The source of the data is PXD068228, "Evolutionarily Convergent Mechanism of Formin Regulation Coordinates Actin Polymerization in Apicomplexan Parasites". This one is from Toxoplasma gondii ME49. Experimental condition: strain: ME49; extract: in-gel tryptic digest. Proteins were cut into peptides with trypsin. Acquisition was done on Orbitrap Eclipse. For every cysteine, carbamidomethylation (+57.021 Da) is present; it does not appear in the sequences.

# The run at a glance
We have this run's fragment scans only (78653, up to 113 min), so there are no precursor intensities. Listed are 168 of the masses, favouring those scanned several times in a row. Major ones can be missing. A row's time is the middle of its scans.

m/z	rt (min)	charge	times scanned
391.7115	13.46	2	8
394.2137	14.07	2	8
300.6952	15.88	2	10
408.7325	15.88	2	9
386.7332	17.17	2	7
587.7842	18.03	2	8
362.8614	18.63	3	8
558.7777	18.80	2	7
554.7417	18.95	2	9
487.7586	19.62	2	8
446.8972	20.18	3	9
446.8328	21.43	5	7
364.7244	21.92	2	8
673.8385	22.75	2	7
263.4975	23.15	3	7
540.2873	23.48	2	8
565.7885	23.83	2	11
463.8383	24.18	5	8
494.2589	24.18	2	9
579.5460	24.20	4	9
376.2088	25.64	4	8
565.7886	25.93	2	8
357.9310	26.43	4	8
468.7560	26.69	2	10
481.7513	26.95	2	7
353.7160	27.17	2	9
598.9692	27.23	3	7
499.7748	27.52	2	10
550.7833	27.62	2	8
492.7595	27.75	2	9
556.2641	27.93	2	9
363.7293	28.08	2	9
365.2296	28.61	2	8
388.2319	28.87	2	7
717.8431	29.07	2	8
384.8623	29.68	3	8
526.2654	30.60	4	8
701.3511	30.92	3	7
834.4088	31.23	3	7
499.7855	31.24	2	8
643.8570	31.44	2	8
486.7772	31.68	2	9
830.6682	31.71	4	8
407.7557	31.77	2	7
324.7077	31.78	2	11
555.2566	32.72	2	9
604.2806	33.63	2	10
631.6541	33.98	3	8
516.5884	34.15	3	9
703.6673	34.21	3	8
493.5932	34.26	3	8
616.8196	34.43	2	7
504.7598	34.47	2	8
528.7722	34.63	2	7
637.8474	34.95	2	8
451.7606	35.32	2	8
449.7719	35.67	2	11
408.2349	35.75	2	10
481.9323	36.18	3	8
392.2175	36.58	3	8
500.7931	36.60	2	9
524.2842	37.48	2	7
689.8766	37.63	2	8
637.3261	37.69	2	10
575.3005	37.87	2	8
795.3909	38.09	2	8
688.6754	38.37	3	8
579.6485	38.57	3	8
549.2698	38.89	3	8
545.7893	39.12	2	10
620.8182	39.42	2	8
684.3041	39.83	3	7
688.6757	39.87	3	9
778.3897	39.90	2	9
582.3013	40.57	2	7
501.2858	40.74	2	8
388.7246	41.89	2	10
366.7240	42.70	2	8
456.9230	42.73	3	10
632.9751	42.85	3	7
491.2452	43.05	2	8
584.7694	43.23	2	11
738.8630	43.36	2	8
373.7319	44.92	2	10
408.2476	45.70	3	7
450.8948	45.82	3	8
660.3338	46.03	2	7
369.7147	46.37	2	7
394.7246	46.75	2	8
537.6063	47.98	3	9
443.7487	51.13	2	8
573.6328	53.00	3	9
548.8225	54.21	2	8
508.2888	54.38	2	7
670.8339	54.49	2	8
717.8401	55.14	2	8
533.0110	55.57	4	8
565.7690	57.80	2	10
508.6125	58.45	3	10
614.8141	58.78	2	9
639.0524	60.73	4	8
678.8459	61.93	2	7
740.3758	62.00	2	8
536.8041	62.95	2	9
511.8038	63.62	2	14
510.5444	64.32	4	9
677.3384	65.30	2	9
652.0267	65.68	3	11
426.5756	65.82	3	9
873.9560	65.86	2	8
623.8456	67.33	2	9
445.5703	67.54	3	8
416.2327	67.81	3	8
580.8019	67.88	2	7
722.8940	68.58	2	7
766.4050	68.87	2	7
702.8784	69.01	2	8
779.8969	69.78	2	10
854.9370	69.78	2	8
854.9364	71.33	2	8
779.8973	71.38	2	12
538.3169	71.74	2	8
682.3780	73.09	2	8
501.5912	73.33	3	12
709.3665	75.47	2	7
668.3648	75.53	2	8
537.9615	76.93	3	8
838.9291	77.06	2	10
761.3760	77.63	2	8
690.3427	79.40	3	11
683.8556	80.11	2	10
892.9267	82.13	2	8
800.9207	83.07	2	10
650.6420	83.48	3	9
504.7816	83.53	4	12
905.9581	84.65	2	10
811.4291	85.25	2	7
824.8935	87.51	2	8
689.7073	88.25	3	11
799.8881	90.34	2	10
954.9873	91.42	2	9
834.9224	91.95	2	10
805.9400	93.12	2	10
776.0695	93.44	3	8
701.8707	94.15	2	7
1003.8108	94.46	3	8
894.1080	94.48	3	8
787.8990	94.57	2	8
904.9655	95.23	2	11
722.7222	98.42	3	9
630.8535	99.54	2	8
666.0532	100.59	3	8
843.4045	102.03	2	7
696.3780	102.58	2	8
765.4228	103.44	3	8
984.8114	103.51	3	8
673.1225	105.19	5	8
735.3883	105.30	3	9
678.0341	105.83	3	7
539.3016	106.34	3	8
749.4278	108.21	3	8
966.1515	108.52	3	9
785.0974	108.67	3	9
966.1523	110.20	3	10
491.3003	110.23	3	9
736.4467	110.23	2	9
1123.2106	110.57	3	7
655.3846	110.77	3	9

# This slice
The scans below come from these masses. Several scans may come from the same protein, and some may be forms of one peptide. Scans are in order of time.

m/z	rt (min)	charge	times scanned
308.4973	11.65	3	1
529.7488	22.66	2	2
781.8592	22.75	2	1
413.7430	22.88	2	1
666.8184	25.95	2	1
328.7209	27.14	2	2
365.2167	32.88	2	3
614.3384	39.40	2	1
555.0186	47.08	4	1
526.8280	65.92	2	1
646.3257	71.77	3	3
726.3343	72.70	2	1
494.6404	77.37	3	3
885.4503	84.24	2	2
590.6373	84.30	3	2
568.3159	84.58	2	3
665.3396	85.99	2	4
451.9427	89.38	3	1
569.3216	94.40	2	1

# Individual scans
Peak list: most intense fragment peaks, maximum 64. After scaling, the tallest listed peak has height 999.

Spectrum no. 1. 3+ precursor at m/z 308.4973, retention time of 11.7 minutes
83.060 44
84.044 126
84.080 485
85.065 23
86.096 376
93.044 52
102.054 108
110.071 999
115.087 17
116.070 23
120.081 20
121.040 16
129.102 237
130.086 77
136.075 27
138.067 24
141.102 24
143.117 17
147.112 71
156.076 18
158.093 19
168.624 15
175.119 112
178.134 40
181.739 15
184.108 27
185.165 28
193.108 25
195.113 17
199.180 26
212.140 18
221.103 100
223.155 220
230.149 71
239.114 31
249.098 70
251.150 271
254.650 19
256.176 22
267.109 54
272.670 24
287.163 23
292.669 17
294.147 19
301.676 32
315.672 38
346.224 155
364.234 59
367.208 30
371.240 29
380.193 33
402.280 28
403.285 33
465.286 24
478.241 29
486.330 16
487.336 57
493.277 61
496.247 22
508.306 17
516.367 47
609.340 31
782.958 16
Best hit: HLLEHM(ox)K, secure, 99%
Labelled peaks: 84.044 (imm. E-H2O); 84.080 (imm. K-NH3); 86.096 (imm. L/I); 102.054 (imm. E); 110.071 (imm. H); 129.102 (y1-H2O); 130.086 (y1-NH3); 147.112 (y1); 223.155 (a2); 230.149 (y2-CH4SO); 239.114 (internal EH-CO); 249.098 (internal EH-H2O); 251.150 (b2); 267.109 (internal EH); 287.163 (precursor-CH4SO+++); 294.147 (y2); 315.672 (b5++); 346.224 (b3-H2O); 364.234 (b3); 367.208 (y3-CH4SO); 380.193 (internal LEH); 493.277 (b4); 496.247 (y4-CH4SO)

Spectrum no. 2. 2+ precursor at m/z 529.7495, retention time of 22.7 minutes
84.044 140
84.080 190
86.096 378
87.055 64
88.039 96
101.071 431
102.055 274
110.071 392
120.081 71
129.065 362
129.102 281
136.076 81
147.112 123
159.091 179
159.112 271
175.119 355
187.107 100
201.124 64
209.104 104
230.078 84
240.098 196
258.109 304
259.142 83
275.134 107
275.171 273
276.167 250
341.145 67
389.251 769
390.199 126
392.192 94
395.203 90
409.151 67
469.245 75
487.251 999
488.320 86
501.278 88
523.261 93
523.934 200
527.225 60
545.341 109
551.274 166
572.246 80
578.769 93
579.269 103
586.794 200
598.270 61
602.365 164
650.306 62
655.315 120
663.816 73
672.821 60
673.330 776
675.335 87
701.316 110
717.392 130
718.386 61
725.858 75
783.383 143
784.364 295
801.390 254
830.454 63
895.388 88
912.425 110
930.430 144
Best hit: GAEQWPDGAK, secure, 99%
Labelled peaks: 84.044 (imm. E-H2O); 84.080 (imm. K-NH3); 88.039 (imm. D); 101.071 (a2); 102.055 (imm. E); 129.065 (b2); 129.102 (y1-H2O); 147.112 (y1); 159.091 (imm. W); 201.124 (y2-NH3); 240.098 (b3-H2O); 258.109 (b3); 275.171 (y3); 341.145 (internal PDGA); 390.199 (y4); 392.192 (y7-H2O++); 469.245 (y5-H2O); 487.251 (y5); 527.225 (internal QWPD); 572.246 (b5); 655.315 (y6-H2O); 673.330 (y6); 783.383 (y7-H2O); 784.364 (y7-NH3); 801.390 (y7); 912.425 (y8-H2O); 930.430 (y8)

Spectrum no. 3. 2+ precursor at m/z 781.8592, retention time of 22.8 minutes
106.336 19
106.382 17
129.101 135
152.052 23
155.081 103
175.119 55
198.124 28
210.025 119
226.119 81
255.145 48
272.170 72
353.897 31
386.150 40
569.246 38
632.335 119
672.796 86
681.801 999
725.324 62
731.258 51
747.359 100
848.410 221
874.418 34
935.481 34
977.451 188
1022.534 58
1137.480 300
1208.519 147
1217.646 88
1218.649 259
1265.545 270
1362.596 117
Best hit: LSPGACETDSTTAPR, secure, 99%
Labelled peaks: 155.081 (internal PG); 175.119 (y1); 226.119 (internal PGA); 255.145 (y2-NH3); 272.170 (y2); 386.150 (internal PGAC); 569.246 (y10++); 632.335 (y6); 672.796 (y13-H2O++); 681.801 (y13++); 725.324 (y14++); 747.359 (y7); 848.410 (y8); 977.451 (y9); 1137.480 (y10); 1208.519 (y11); 1265.545 (y12); 1362.596 (y13)

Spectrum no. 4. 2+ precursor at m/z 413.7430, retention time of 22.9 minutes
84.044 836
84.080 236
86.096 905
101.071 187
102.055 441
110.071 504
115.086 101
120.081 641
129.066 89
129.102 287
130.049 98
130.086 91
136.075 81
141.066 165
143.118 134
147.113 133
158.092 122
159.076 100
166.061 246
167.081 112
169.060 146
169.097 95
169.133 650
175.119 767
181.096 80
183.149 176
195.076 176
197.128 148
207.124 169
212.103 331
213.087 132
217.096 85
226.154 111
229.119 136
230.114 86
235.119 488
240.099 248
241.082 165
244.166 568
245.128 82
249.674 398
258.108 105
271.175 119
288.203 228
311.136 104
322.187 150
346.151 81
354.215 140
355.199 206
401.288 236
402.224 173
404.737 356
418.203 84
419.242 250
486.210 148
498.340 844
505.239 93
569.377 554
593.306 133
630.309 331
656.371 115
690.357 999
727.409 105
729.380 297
Best hit: QEAPILR, secure, 99%
Labelled peaks: 84.044 (imm. E-H2O); 86.096 (imm. L/I); 101.071 (a1); 102.055 (imm. E); 158.092 (y1-NH3); 175.119 (y1); 230.114 (a2); 240.099 (b2-H2O); 241.082 (b2-NH3); 249.674 (y4++); 258.108 (b2); 271.175 (y2-NH3); 288.203 (y2); 311.136 (b3-H2O); 401.288 (y3); 404.737 (precursor-H2O++); 498.340 (y4); 569.377 (y5)

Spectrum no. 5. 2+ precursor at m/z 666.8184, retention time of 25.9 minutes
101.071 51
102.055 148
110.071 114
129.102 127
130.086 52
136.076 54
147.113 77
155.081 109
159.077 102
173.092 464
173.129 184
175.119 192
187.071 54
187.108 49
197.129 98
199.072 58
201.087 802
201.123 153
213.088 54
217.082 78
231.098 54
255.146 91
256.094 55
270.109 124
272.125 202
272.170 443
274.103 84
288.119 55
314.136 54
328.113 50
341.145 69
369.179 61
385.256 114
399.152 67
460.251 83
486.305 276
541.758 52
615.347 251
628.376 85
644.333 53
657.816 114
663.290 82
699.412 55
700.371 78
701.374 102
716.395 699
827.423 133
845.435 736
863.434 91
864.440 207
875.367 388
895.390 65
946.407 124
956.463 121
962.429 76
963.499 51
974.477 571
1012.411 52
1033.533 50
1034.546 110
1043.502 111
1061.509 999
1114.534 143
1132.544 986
Best hit: AEASEETETLPR, secure, 99%
Labelled peaks: 102.055 (imm. E); 159.077 (internal AS); 173.092 (a2); 175.119 (y1); 199.072 (internal SE-H2O); 201.087 (b2); 213.088 (internal ET-H2O); 217.082 (internal SE); 231.098 (internal ET); 255.146 (y2-NH3); 270.109 (internal EAS-H2O); 272.125 (b3); 272.170 (y2); 288.119 (internal EAS); 341.145 (b4-H2O); 385.256 (y3); 486.305 (y4); 615.347 (y5); 657.816 (precursor-H2O++); 716.395 (y6); 827.423 (y7-H2O); 845.435 (y7); 956.463 (y8-H2O); 974.477 (y8); 1043.502 (y9-H2O); 1061.509 (y9); 1114.534 (y10-H2O); 1132.544 (y10)

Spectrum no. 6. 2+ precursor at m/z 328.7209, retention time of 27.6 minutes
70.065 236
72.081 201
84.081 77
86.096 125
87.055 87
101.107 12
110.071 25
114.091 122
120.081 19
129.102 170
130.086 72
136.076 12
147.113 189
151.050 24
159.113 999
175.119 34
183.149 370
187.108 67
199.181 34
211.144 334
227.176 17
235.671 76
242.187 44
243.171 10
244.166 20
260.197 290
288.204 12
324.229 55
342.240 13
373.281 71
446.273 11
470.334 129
Best hit: not identified

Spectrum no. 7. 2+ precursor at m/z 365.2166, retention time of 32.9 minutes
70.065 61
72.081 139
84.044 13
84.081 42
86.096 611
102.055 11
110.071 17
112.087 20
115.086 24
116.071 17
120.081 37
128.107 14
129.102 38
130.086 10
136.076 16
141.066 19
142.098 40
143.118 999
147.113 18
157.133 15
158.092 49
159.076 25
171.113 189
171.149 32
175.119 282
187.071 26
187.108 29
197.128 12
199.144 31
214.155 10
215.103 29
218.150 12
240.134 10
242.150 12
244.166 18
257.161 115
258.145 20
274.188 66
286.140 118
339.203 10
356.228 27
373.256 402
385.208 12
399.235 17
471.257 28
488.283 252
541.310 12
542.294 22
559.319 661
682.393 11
Best hit: GLADVVR, secure, 99%
Labelled peaks: 72.081 (imm. V); 86.096 (imm. L/I); 112.087 (imm. R-NH3); 143.118 (a2); 158.092 (y1-NH3); 159.076 (internal AD-CO); 171.113 (b2); 171.149 (internal VV-CO); 175.119 (y1); 187.071 (internal AD); 187.108 (internal DV-CO); 199.144 (internal VV); 214.155 (a3); 215.103 (internal DV); 242.150 (b3); 257.161 (y2-NH3); 274.188 (y2); 286.140 (internal ADV); 356.228 (y3-NH3); 373.256 (y3); 385.208 (internal ADVV); 471.257 (y4-NH3); 488.283 (y4); 541.310 (y5-H2O); 542.294 (y5-NH3); 559.319 (y5)

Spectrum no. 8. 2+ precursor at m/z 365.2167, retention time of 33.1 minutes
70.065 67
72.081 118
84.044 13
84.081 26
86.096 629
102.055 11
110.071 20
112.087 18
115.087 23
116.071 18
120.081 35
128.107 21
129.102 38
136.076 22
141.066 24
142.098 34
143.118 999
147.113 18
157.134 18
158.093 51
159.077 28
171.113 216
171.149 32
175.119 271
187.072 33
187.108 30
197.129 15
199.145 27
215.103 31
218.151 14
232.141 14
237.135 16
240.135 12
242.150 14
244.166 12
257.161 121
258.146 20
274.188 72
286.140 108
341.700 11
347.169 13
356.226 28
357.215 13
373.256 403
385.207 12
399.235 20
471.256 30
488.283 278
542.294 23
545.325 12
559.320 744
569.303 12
Same precursor as scan 7 and at about the same time. Shared peaks include that scan's b2, b3, y1, y2, y3, y4 and y5.
Best hit: GLADVVR, secure, 98%
Labelled peaks: 72.081 (imm. V); 86.096 (imm. L/I); 112.087 (imm. R-NH3); 143.118 (a2); 158.093 (y1-NH3); 159.077 (internal AD-CO); 171.113 (b2); 171.149 (internal VV-CO); 175.119 (y1); 187.072 (internal AD); 187.108 (internal DV-CO); 199.145 (internal VV); 215.103 (internal DV); 242.150 (b3); 257.161 (y2-NH3); 274.188 (y2); 286.140 (internal ADV); 356.226 (y3-NH3); 373.256 (y3); 385.207 (internal ADVV); 471.256 (y4-NH3); 488.283 (y4); 542.294 (y5-NH3); 559.320 (y5)

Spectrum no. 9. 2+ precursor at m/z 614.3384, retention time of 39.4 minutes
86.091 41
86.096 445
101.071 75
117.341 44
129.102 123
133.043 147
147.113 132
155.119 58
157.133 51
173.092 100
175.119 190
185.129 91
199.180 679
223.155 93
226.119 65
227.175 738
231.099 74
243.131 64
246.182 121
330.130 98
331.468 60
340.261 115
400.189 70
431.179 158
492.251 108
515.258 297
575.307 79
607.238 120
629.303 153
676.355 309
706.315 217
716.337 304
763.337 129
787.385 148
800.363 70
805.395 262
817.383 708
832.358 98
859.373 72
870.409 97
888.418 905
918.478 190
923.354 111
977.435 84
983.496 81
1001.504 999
Best hit: LLLATSNPQDR, secure, 99%
Labelled peaks: 86.096 (imm. L/I); 101.071 (imm. Q); 157.133 (internal LA-CO); 173.092 (internal AT); 175.119 (y1); 185.129 (internal LA); 199.180 (a2); 226.119 (internal PQ); 227.175 (b2); 340.261 (b3); 492.251 (y9-H2O++); 515.258 (y4); 629.303 (y5); 716.337 (y6); 800.363 (y7-NH3); 817.383 (y7); 870.409 (y8-H2O); 888.418 (y8); 983.496 (y9-H2O); 1001.504 (y9)

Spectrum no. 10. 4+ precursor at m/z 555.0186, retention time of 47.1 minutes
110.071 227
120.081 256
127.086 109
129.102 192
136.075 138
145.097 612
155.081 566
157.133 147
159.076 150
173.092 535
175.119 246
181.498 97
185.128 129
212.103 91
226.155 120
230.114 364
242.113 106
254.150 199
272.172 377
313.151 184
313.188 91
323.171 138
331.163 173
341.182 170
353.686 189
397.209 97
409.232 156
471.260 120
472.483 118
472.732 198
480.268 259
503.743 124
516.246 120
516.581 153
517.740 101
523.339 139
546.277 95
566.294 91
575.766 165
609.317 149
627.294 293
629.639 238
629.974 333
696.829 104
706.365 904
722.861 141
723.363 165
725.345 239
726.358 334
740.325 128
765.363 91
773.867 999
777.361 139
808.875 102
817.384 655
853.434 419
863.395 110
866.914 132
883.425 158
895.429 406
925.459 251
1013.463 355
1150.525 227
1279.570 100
Best hit: TAGTPGVSPGLEHCFPEAHPR, secure, 99%
Labelled peaks: 110.071 (imm. H); 120.081 (imm. F); 145.097 (a2); 155.081 (b2-H2O); 159.076 (internal GT); 173.092 (b2); 175.119 (y1); 212.103 (b3-H2O); 230.114 (b3); 242.113 (internal SPG); 254.150 (internal PGV); 272.172 (y2); 313.151 (b4-H2O); 331.163 (b4); 341.182 (internal PGVS); 353.686 (y6++); 397.209 (internal PGLE); 409.232 (y3); 480.268 (y4); 516.246 (y13+++); 516.581 (y13+++ iso1); 566.294 (b7-H2O); 575.766 (y9++); 609.317 (y5); 629.639 (y17+++); 629.974 (y17+++ iso1); 696.829 (y11++); 706.365 (y6); 725.345 (y12++); 773.867 (y13++); 808.875 (y14-NH3++); 817.384 (y14++); 853.434 (y7); 866.914 (y15++); 895.429 (y16++); 1013.463 (y8); 1150.525 (y9); 1279.570 (y10)

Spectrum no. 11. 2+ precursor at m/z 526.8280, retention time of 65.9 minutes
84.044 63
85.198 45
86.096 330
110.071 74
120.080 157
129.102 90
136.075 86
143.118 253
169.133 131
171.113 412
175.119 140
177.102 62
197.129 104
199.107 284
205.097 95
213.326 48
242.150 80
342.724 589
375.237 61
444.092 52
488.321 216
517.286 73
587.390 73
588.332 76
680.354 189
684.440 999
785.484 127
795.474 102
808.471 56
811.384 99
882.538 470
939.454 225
Best hit: AVPTPVLSLR, secure, 99%
Labelled peaks: 86.096 (imm. L/I); 143.118 (a2); 169.133 (internal VP-CO); 171.113 (b2); 175.119 (y1); 197.129 (internal VP); 199.107 (internal PT); 342.724 (y6++); 375.237 (y3); 488.321 (y4); 587.390 (y5); 684.440 (y6); 785.484 (y7); 882.538 (y8)

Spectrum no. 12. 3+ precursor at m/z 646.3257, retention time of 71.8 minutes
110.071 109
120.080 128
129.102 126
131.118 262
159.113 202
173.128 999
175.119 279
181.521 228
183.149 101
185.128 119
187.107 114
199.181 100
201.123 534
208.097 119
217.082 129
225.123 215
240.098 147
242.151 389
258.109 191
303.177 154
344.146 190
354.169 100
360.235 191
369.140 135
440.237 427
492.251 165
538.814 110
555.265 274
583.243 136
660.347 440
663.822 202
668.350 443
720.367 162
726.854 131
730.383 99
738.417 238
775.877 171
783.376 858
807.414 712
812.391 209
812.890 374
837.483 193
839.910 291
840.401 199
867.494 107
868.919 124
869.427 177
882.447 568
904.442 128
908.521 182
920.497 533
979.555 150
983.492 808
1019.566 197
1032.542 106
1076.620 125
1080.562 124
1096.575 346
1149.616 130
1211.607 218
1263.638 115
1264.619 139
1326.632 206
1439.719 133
Best hit: SLIGDTSDEVIFGQDGKR, secure, 99%
Labelled peaks: 120.080 (imm. F); 173.128 (a2); 175.119 (y1); 201.123 (b2); 344.146 (internal DEV); 360.235 (y3); 660.347 (y6); 807.414 (y7); 812.391 (y15++); 812.890 (y15++ iso1); 868.919 (y16++); 869.427 (y16++ iso1); 920.497 (y8); 1019.566 (y9); 1263.638 (y11)

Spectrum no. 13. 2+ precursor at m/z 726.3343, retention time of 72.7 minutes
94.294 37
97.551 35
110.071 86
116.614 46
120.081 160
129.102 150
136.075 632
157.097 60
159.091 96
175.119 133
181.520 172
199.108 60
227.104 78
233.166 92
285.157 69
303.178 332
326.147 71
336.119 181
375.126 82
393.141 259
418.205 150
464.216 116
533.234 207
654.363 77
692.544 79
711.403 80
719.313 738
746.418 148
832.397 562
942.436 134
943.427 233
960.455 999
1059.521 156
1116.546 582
Best hit: DGYGVQIWDDGAR, secure, 99%
Labelled peaks: 129.102 (internal GV-CO); 136.075 (imm. Y); 157.097 (internal GV); 159.091 (imm. W); 175.119 (y1); 285.157 (internal GVQ); 303.178 (y3); 336.119 (b3); 393.141 (b4); 418.205 (y4); 533.234 (y5); 719.313 (y6); 832.397 (y7); 942.436 (y8-H2O); 943.427 (y8-NH3); 960.455 (y8); 1059.521 (y9); 1116.546 (y10)

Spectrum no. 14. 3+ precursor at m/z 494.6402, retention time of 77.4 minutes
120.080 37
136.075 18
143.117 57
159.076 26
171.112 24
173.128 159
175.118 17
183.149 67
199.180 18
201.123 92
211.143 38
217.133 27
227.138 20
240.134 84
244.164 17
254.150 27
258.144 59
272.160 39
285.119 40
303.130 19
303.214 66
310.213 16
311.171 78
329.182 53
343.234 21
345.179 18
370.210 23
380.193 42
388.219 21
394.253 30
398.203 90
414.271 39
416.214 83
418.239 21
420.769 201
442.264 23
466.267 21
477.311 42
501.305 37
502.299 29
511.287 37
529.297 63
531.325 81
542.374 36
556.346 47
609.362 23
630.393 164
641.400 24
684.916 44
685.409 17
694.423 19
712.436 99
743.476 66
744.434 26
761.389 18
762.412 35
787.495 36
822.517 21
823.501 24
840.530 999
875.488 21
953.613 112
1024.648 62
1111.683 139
Best hit: ISGISALPIVLDRK, secure, 99%
Labelled peaks: 143.117 (internal GI-CO); 159.076 (internal SA); 171.112 (internal GI); 173.128 (a2); 183.149 (internal LP-CO); 201.123 (b2); 211.143 (internal LP); 240.134 (b3-H2O); 254.150 (internal ISA-H2O); 258.144 (b3); 272.160 (internal ISA); 303.214 (y2); 310.213 (internal PIV); 329.182 (internal GISA); 345.179 (internal SGIS); 418.239 (y3); 420.769 (y7++); 477.311 (y8++); 501.305 (a6); 511.287 (b6-H2O); 529.297 (b6); 531.325 (y4); 556.346 (y10++); 630.393 (y5); 641.400 (y12++); 684.916 (y13++); 694.423 (internal PIVLDR); 743.476 (y6); 822.517 (y7-H2O); 823.501 (y7-NH3); 840.530 (y7); 953.613 (y8); 1024.648 (y9); 1111.683 (y10)

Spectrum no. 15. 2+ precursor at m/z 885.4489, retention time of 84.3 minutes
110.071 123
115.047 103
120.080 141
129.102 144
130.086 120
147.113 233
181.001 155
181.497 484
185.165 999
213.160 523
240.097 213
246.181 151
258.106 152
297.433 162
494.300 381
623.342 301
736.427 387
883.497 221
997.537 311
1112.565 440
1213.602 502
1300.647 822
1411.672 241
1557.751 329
Best hit: IVEQSTDNFLEFTVK, secure, 99%
Labelled peaks: 120.080 (imm. F); 129.102 (y1-H2O); 130.086 (y1-NH3); 147.113 (y1); 185.165 (a2); 213.160 (b2); 246.181 (y2); 494.300 (y4); 623.342 (y5); 736.427 (y6); 883.497 (y7); 997.537 (y8); 1112.565 (y9); 1213.602 (y10); 1300.647 (y11); 1411.672 (y12-NH3); 1557.751 (y13)

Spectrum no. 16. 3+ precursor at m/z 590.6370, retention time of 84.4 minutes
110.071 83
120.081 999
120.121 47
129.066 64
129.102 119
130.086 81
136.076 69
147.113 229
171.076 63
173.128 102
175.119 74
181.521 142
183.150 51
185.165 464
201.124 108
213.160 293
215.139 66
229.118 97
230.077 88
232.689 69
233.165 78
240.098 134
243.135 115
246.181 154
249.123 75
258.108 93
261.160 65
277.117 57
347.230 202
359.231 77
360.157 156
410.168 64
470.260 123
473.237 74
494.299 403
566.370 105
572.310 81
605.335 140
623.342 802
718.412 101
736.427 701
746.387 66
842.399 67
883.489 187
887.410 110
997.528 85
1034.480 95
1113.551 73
Same neutral mass as scan 15, in a different charge state and at about the same time. Recurring here: scan 15's b2, y1, y2, y4, y5, y6, y7 and y8.
Best hit: IVEQSTDNFLEFTVK, secure, 99%
Labelled peaks: 120.081 (imm. F); 129.102 (y1-H2O); 130.086 (y1-NH3); 147.113 (y1); 173.128 (internal TV-CO); 185.165 (a2); 201.124 (internal TV); 213.160 (b2); 215.139 (internal LE-CO); 229.118 (internal VE); 230.077 (internal DN); 233.165 (internal FL-CO); 240.098 (internal EQ-H2O); 243.135 (internal LE); 246.181 (y2); 249.123 (internal FT); 258.108 (internal EQ); 261.160 (internal FL); 277.117 (internal EF); 347.230 (y3); 470.260 (b4); 494.299 (y4); 605.335 (y5-H2O); 623.342 (y5); 718.412 (y6-H2O); 736.427 (y6); 883.489 (y7); 887.410 (b8); 997.528 (y8); 1034.480 (b9)

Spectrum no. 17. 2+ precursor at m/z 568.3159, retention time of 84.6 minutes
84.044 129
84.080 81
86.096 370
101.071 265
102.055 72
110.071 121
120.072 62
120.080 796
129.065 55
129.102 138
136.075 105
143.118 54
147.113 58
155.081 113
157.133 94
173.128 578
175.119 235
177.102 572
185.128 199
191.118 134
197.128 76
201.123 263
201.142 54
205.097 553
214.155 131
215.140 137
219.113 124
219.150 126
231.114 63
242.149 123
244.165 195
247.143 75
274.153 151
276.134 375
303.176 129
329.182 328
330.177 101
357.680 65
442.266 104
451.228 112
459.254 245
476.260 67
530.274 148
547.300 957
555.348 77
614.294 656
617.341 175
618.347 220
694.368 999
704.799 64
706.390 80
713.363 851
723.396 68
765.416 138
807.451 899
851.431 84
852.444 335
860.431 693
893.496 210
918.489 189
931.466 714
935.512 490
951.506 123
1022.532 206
Best hit: SLQLFPFQR, secure, 99%
Labelled peaks: 84.044 (imm. Q-NH3); 86.096 (imm. L/I); 101.071 (imm. Q); 120.080 (imm. F); 173.128 (a2); 175.119 (y1); 201.123 (b2); 214.155 (internal LQ-CO); 242.149 (internal LQ); 274.153 (y4++); 276.134 (internal FQ); 303.176 (y2); 329.182 (b3); 442.266 (b4); 530.274 (y4-NH3); 547.300 (y4); 694.368 (y5); 807.451 (y6); 918.489 (y7-NH3); 935.512 (y7)

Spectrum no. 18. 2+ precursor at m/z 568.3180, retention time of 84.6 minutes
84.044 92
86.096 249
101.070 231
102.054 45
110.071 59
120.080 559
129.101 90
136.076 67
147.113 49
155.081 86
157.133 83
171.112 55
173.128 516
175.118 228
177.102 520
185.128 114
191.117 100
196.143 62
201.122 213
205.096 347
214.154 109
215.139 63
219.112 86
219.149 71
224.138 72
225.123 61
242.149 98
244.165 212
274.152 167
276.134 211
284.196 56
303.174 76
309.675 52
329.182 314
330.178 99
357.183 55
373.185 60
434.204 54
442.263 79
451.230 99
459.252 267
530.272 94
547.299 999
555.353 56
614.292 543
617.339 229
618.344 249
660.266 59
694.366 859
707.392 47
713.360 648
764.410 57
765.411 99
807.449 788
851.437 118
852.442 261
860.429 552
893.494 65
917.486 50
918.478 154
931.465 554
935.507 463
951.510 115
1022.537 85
The same precursor as scan 17 and at about the same time. Shared peaks include scan 17's b4, y1, y2, y4, y4++, y5, y6 and y7.
Best hit: SLQLFPFQR, secure, 99%
Labelled peaks: 84.044 (imm. Q-NH3); 86.096 (imm. L/I); 101.070 (imm. Q); 120.080 (imm. F); 173.128 (a2); 175.118 (y1); 201.122 (b2); 214.154 (internal LQ-CO); 242.149 (internal LQ); 274.152 (y4++); 276.134 (internal FQ); 303.174 (y2); 329.182 (b3); 373.185 (internal PFQ); 442.263 (b4); 530.272 (y4-NH3); 547.299 (y4); 694.366 (y5); 807.449 (y6); 918.478 (y7-NH3); 935.507 (y7)
Apparently also in the isolation window: LAVSFPPFTR, charge 2, m/z 567.82; its peaks: 185.128 (b2); 284.196 (b3); 617.339 (y5); 764.410 (y6); 851.437 (y7)

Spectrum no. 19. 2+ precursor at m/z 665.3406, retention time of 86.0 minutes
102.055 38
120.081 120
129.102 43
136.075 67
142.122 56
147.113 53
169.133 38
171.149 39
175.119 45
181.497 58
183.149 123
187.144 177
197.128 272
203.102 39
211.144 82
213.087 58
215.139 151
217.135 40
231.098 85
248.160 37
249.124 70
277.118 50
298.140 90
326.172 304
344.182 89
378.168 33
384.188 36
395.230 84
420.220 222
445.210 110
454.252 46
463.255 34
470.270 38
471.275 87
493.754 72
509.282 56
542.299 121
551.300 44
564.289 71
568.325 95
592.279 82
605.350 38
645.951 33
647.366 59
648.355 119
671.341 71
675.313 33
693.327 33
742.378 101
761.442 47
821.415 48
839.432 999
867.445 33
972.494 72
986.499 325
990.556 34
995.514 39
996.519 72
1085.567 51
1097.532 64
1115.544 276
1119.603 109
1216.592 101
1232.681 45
Best hit: LTEFPAEFFTK, secure, 99%
Labelled peaks: 102.055 (imm. E); 120.081 (imm. F); 129.102 (y1-H2O); 147.113 (y1); 187.144 (a2); 197.128 (b2-H2O); 203.102 (internal TE-CO); 213.087 (internal TE-H2O); 215.139 (b2); 231.098 (internal TE); 248.160 (y2); 249.124 (internal FT); 277.118 (internal EF); 298.140 (internal PAE); 326.172 (b3-H2O); 344.182 (b3); 378.168 (internal TEF); 395.230 (y3); 420.220 (y7++); 445.210 (internal EFPA); 493.754 (y8++); 542.299 (y4); 592.279 (internal PAEFF); 671.341 (y5); 693.327 (internal PAEFFT); 742.378 (y6); 821.415 (y7-H2O); 839.432 (y7); 986.499 (y8); 1097.532 (y9-H2O); 1115.544 (y9); 1216.592 (y10)

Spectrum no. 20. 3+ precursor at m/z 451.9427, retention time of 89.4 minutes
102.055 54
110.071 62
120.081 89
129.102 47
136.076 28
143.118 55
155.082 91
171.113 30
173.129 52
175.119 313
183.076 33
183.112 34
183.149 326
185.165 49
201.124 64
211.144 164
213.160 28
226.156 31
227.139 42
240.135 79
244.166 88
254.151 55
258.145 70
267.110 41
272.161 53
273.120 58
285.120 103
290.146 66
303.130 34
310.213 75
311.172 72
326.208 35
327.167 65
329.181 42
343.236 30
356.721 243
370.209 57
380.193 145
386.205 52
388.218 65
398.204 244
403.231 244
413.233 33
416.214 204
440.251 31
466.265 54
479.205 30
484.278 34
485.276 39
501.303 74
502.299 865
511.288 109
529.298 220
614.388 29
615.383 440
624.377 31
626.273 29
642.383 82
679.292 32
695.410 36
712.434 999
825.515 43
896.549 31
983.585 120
Relative to scan 14, this peptide measures about 128.09 Da lighter. Recurring here: scan 14's b2, b3 and b6. Moved by the same mass: that scan's y2 to 175.119 (y1 here), y3 to 290.146 (y2 here), y4 to 403.231 (y3 here), y5 to 502.299 (y4 here), y6 to 615.383 (y5 here).
Best hit: ISGISALPIVLDR, secure, 99%
Labelled peaks: 143.118 (internal GI-CO); 171.113 (internal GI); 173.129 (a2); 175.119 (y1); 183.112 (b2-H2O); 183.149 (internal LP-CO); 185.165 (internal IV-CO); 201.124 (b2); 211.144 (internal LP); 213.160 (internal IV); 240.135 (b3-H2O); 254.151 (internal ISA-H2O); 258.145 (b3); 272.161 (internal ISA); 273.120 (y2-NH3); 290.146 (y2); 310.213 (internal PIV); 329.181 (internal GISA); 356.721 (y6++); 386.205 (y3-NH3); 403.231 (y3); 440.251 (b5-H2O); 485.276 (y4-NH3); 501.303 (a6); 502.299 (y4); 511.288 (b6-H2O); 529.298 (b6); 614.388 (a7); 615.383 (y5); 624.377 (b7-H2O); 642.383 (b7); 695.410 (y6-NH3); 712.434 (y6); 825.515 (y7); 896.549 (y8); 983.585 (y9)

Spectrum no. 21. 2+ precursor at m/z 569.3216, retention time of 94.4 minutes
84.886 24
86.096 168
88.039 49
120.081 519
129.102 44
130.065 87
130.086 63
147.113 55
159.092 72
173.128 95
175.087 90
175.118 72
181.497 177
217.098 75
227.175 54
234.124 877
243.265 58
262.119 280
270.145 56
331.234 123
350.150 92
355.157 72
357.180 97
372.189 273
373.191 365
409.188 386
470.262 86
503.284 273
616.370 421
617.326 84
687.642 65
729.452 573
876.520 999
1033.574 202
Best hit: NFFLLGDALK, secure, 99%
Labelled peaks: 86.096 (imm. L/I); 88.039 (imm. D); 120.081 (imm. F); 129.102 (y1-H2O); 130.086 (y1-NH3); 147.113 (y1); 227.175 (internal LL); 234.124 (a2); 262.119 (b2); 331.234 (y3); 357.180 (internal LGDA); 409.188 (b3); 503.284 (y5); 616.370 (y6); 729.452 (y7); 876.520 (y8)

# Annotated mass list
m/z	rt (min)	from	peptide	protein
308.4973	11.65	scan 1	HLLEHM(ox)K	Trypsin domain-containing protein (S8F4S0)
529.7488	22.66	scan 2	GAEQWPDGAK	Phosphatidylinositol-4-phosphate 5-kinase, putative (A0A125YN20)
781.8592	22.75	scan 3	LSPGACETDSTTAPR	CPSF A subunit region protein (S8GES7)
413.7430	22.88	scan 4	QEAPILR	CPSF A subunit region protein (S8GES7)
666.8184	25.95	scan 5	AEASEETETLPR	CPSF A subunit region protein (S8GES7)
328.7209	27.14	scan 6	unassigned	-
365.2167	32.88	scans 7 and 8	GLADVVR	Trypsin domain-containing protein (S8F4S0)
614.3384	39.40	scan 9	LLLATSNPQDR	CPSF A subunit region protein (S8GES7)
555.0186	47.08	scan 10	TAGTPGVSPGLEHCFPEAHPR	CPSF A subunit region protein (S8GES7)
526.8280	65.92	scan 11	AVPTPVLSLR	CPSF A subunit region protein (S8GES7)
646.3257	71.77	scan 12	SLIGDTSDEVIFGQDGKR	Phosphatidylinositol-4-phosphate 5-kinase, putative (A0A125YN20)
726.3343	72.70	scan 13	DGYGVQIWDDGAR	Phosphatidylinositol-4-phosphate 5-kinase, putative (A0A125YN20)
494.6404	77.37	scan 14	ISGISALPIVLDRK	Trypsin domain-containing protein (S8F4S0)
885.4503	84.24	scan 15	IVEQSTDNFLEFTVK	Trypsin domain-containing protein (S8F4S0)
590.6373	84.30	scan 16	IVEQSTDNFLEFTVK	Trypsin domain-containing protein (S8F4S0)
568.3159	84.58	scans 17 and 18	SLQLFPFQR	CPSF A subunit region protein (S8GES7)
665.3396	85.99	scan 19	LTEFPAEFFTK	Trypsin domain-containing protein (S8F4S0)
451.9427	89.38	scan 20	ISGISALPIVLDR	Trypsin domain-containing protein (S8F4S0)
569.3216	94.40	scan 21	NFFLLGDALK	CPSF A subunit region protein (S8GES7)

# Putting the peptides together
- Scans 1, 7, 8, 14, 15, 16, 19 and 20: 6 peptides of Trypsin domain-containing protein (TGME49_262920, S8F4S0). These scans cover residues 851-868 and 914-949 of its 972 residues.
- Scans 2, 12 and 13: 3 peptides of Phosphatidylinositol-4-phosphate 5-kinase, putative (TGME49_245710, A0A125YN20). These scans cover residues 9-26, 59-71 and 131-140 of its 273 residues.
- Scans 3, 4, 5, 9, 10, 11, 17, 18 and 21: 8 peptides of CPSF A subunit region protein (TGME49_224280, S8GES7). These scans cover residues 95-104, 1149-1155, 1197-1211, 1449-1459, 1715-1723, 1905-1916, 2042-2062 and 2559-2568 of its 2847 residues.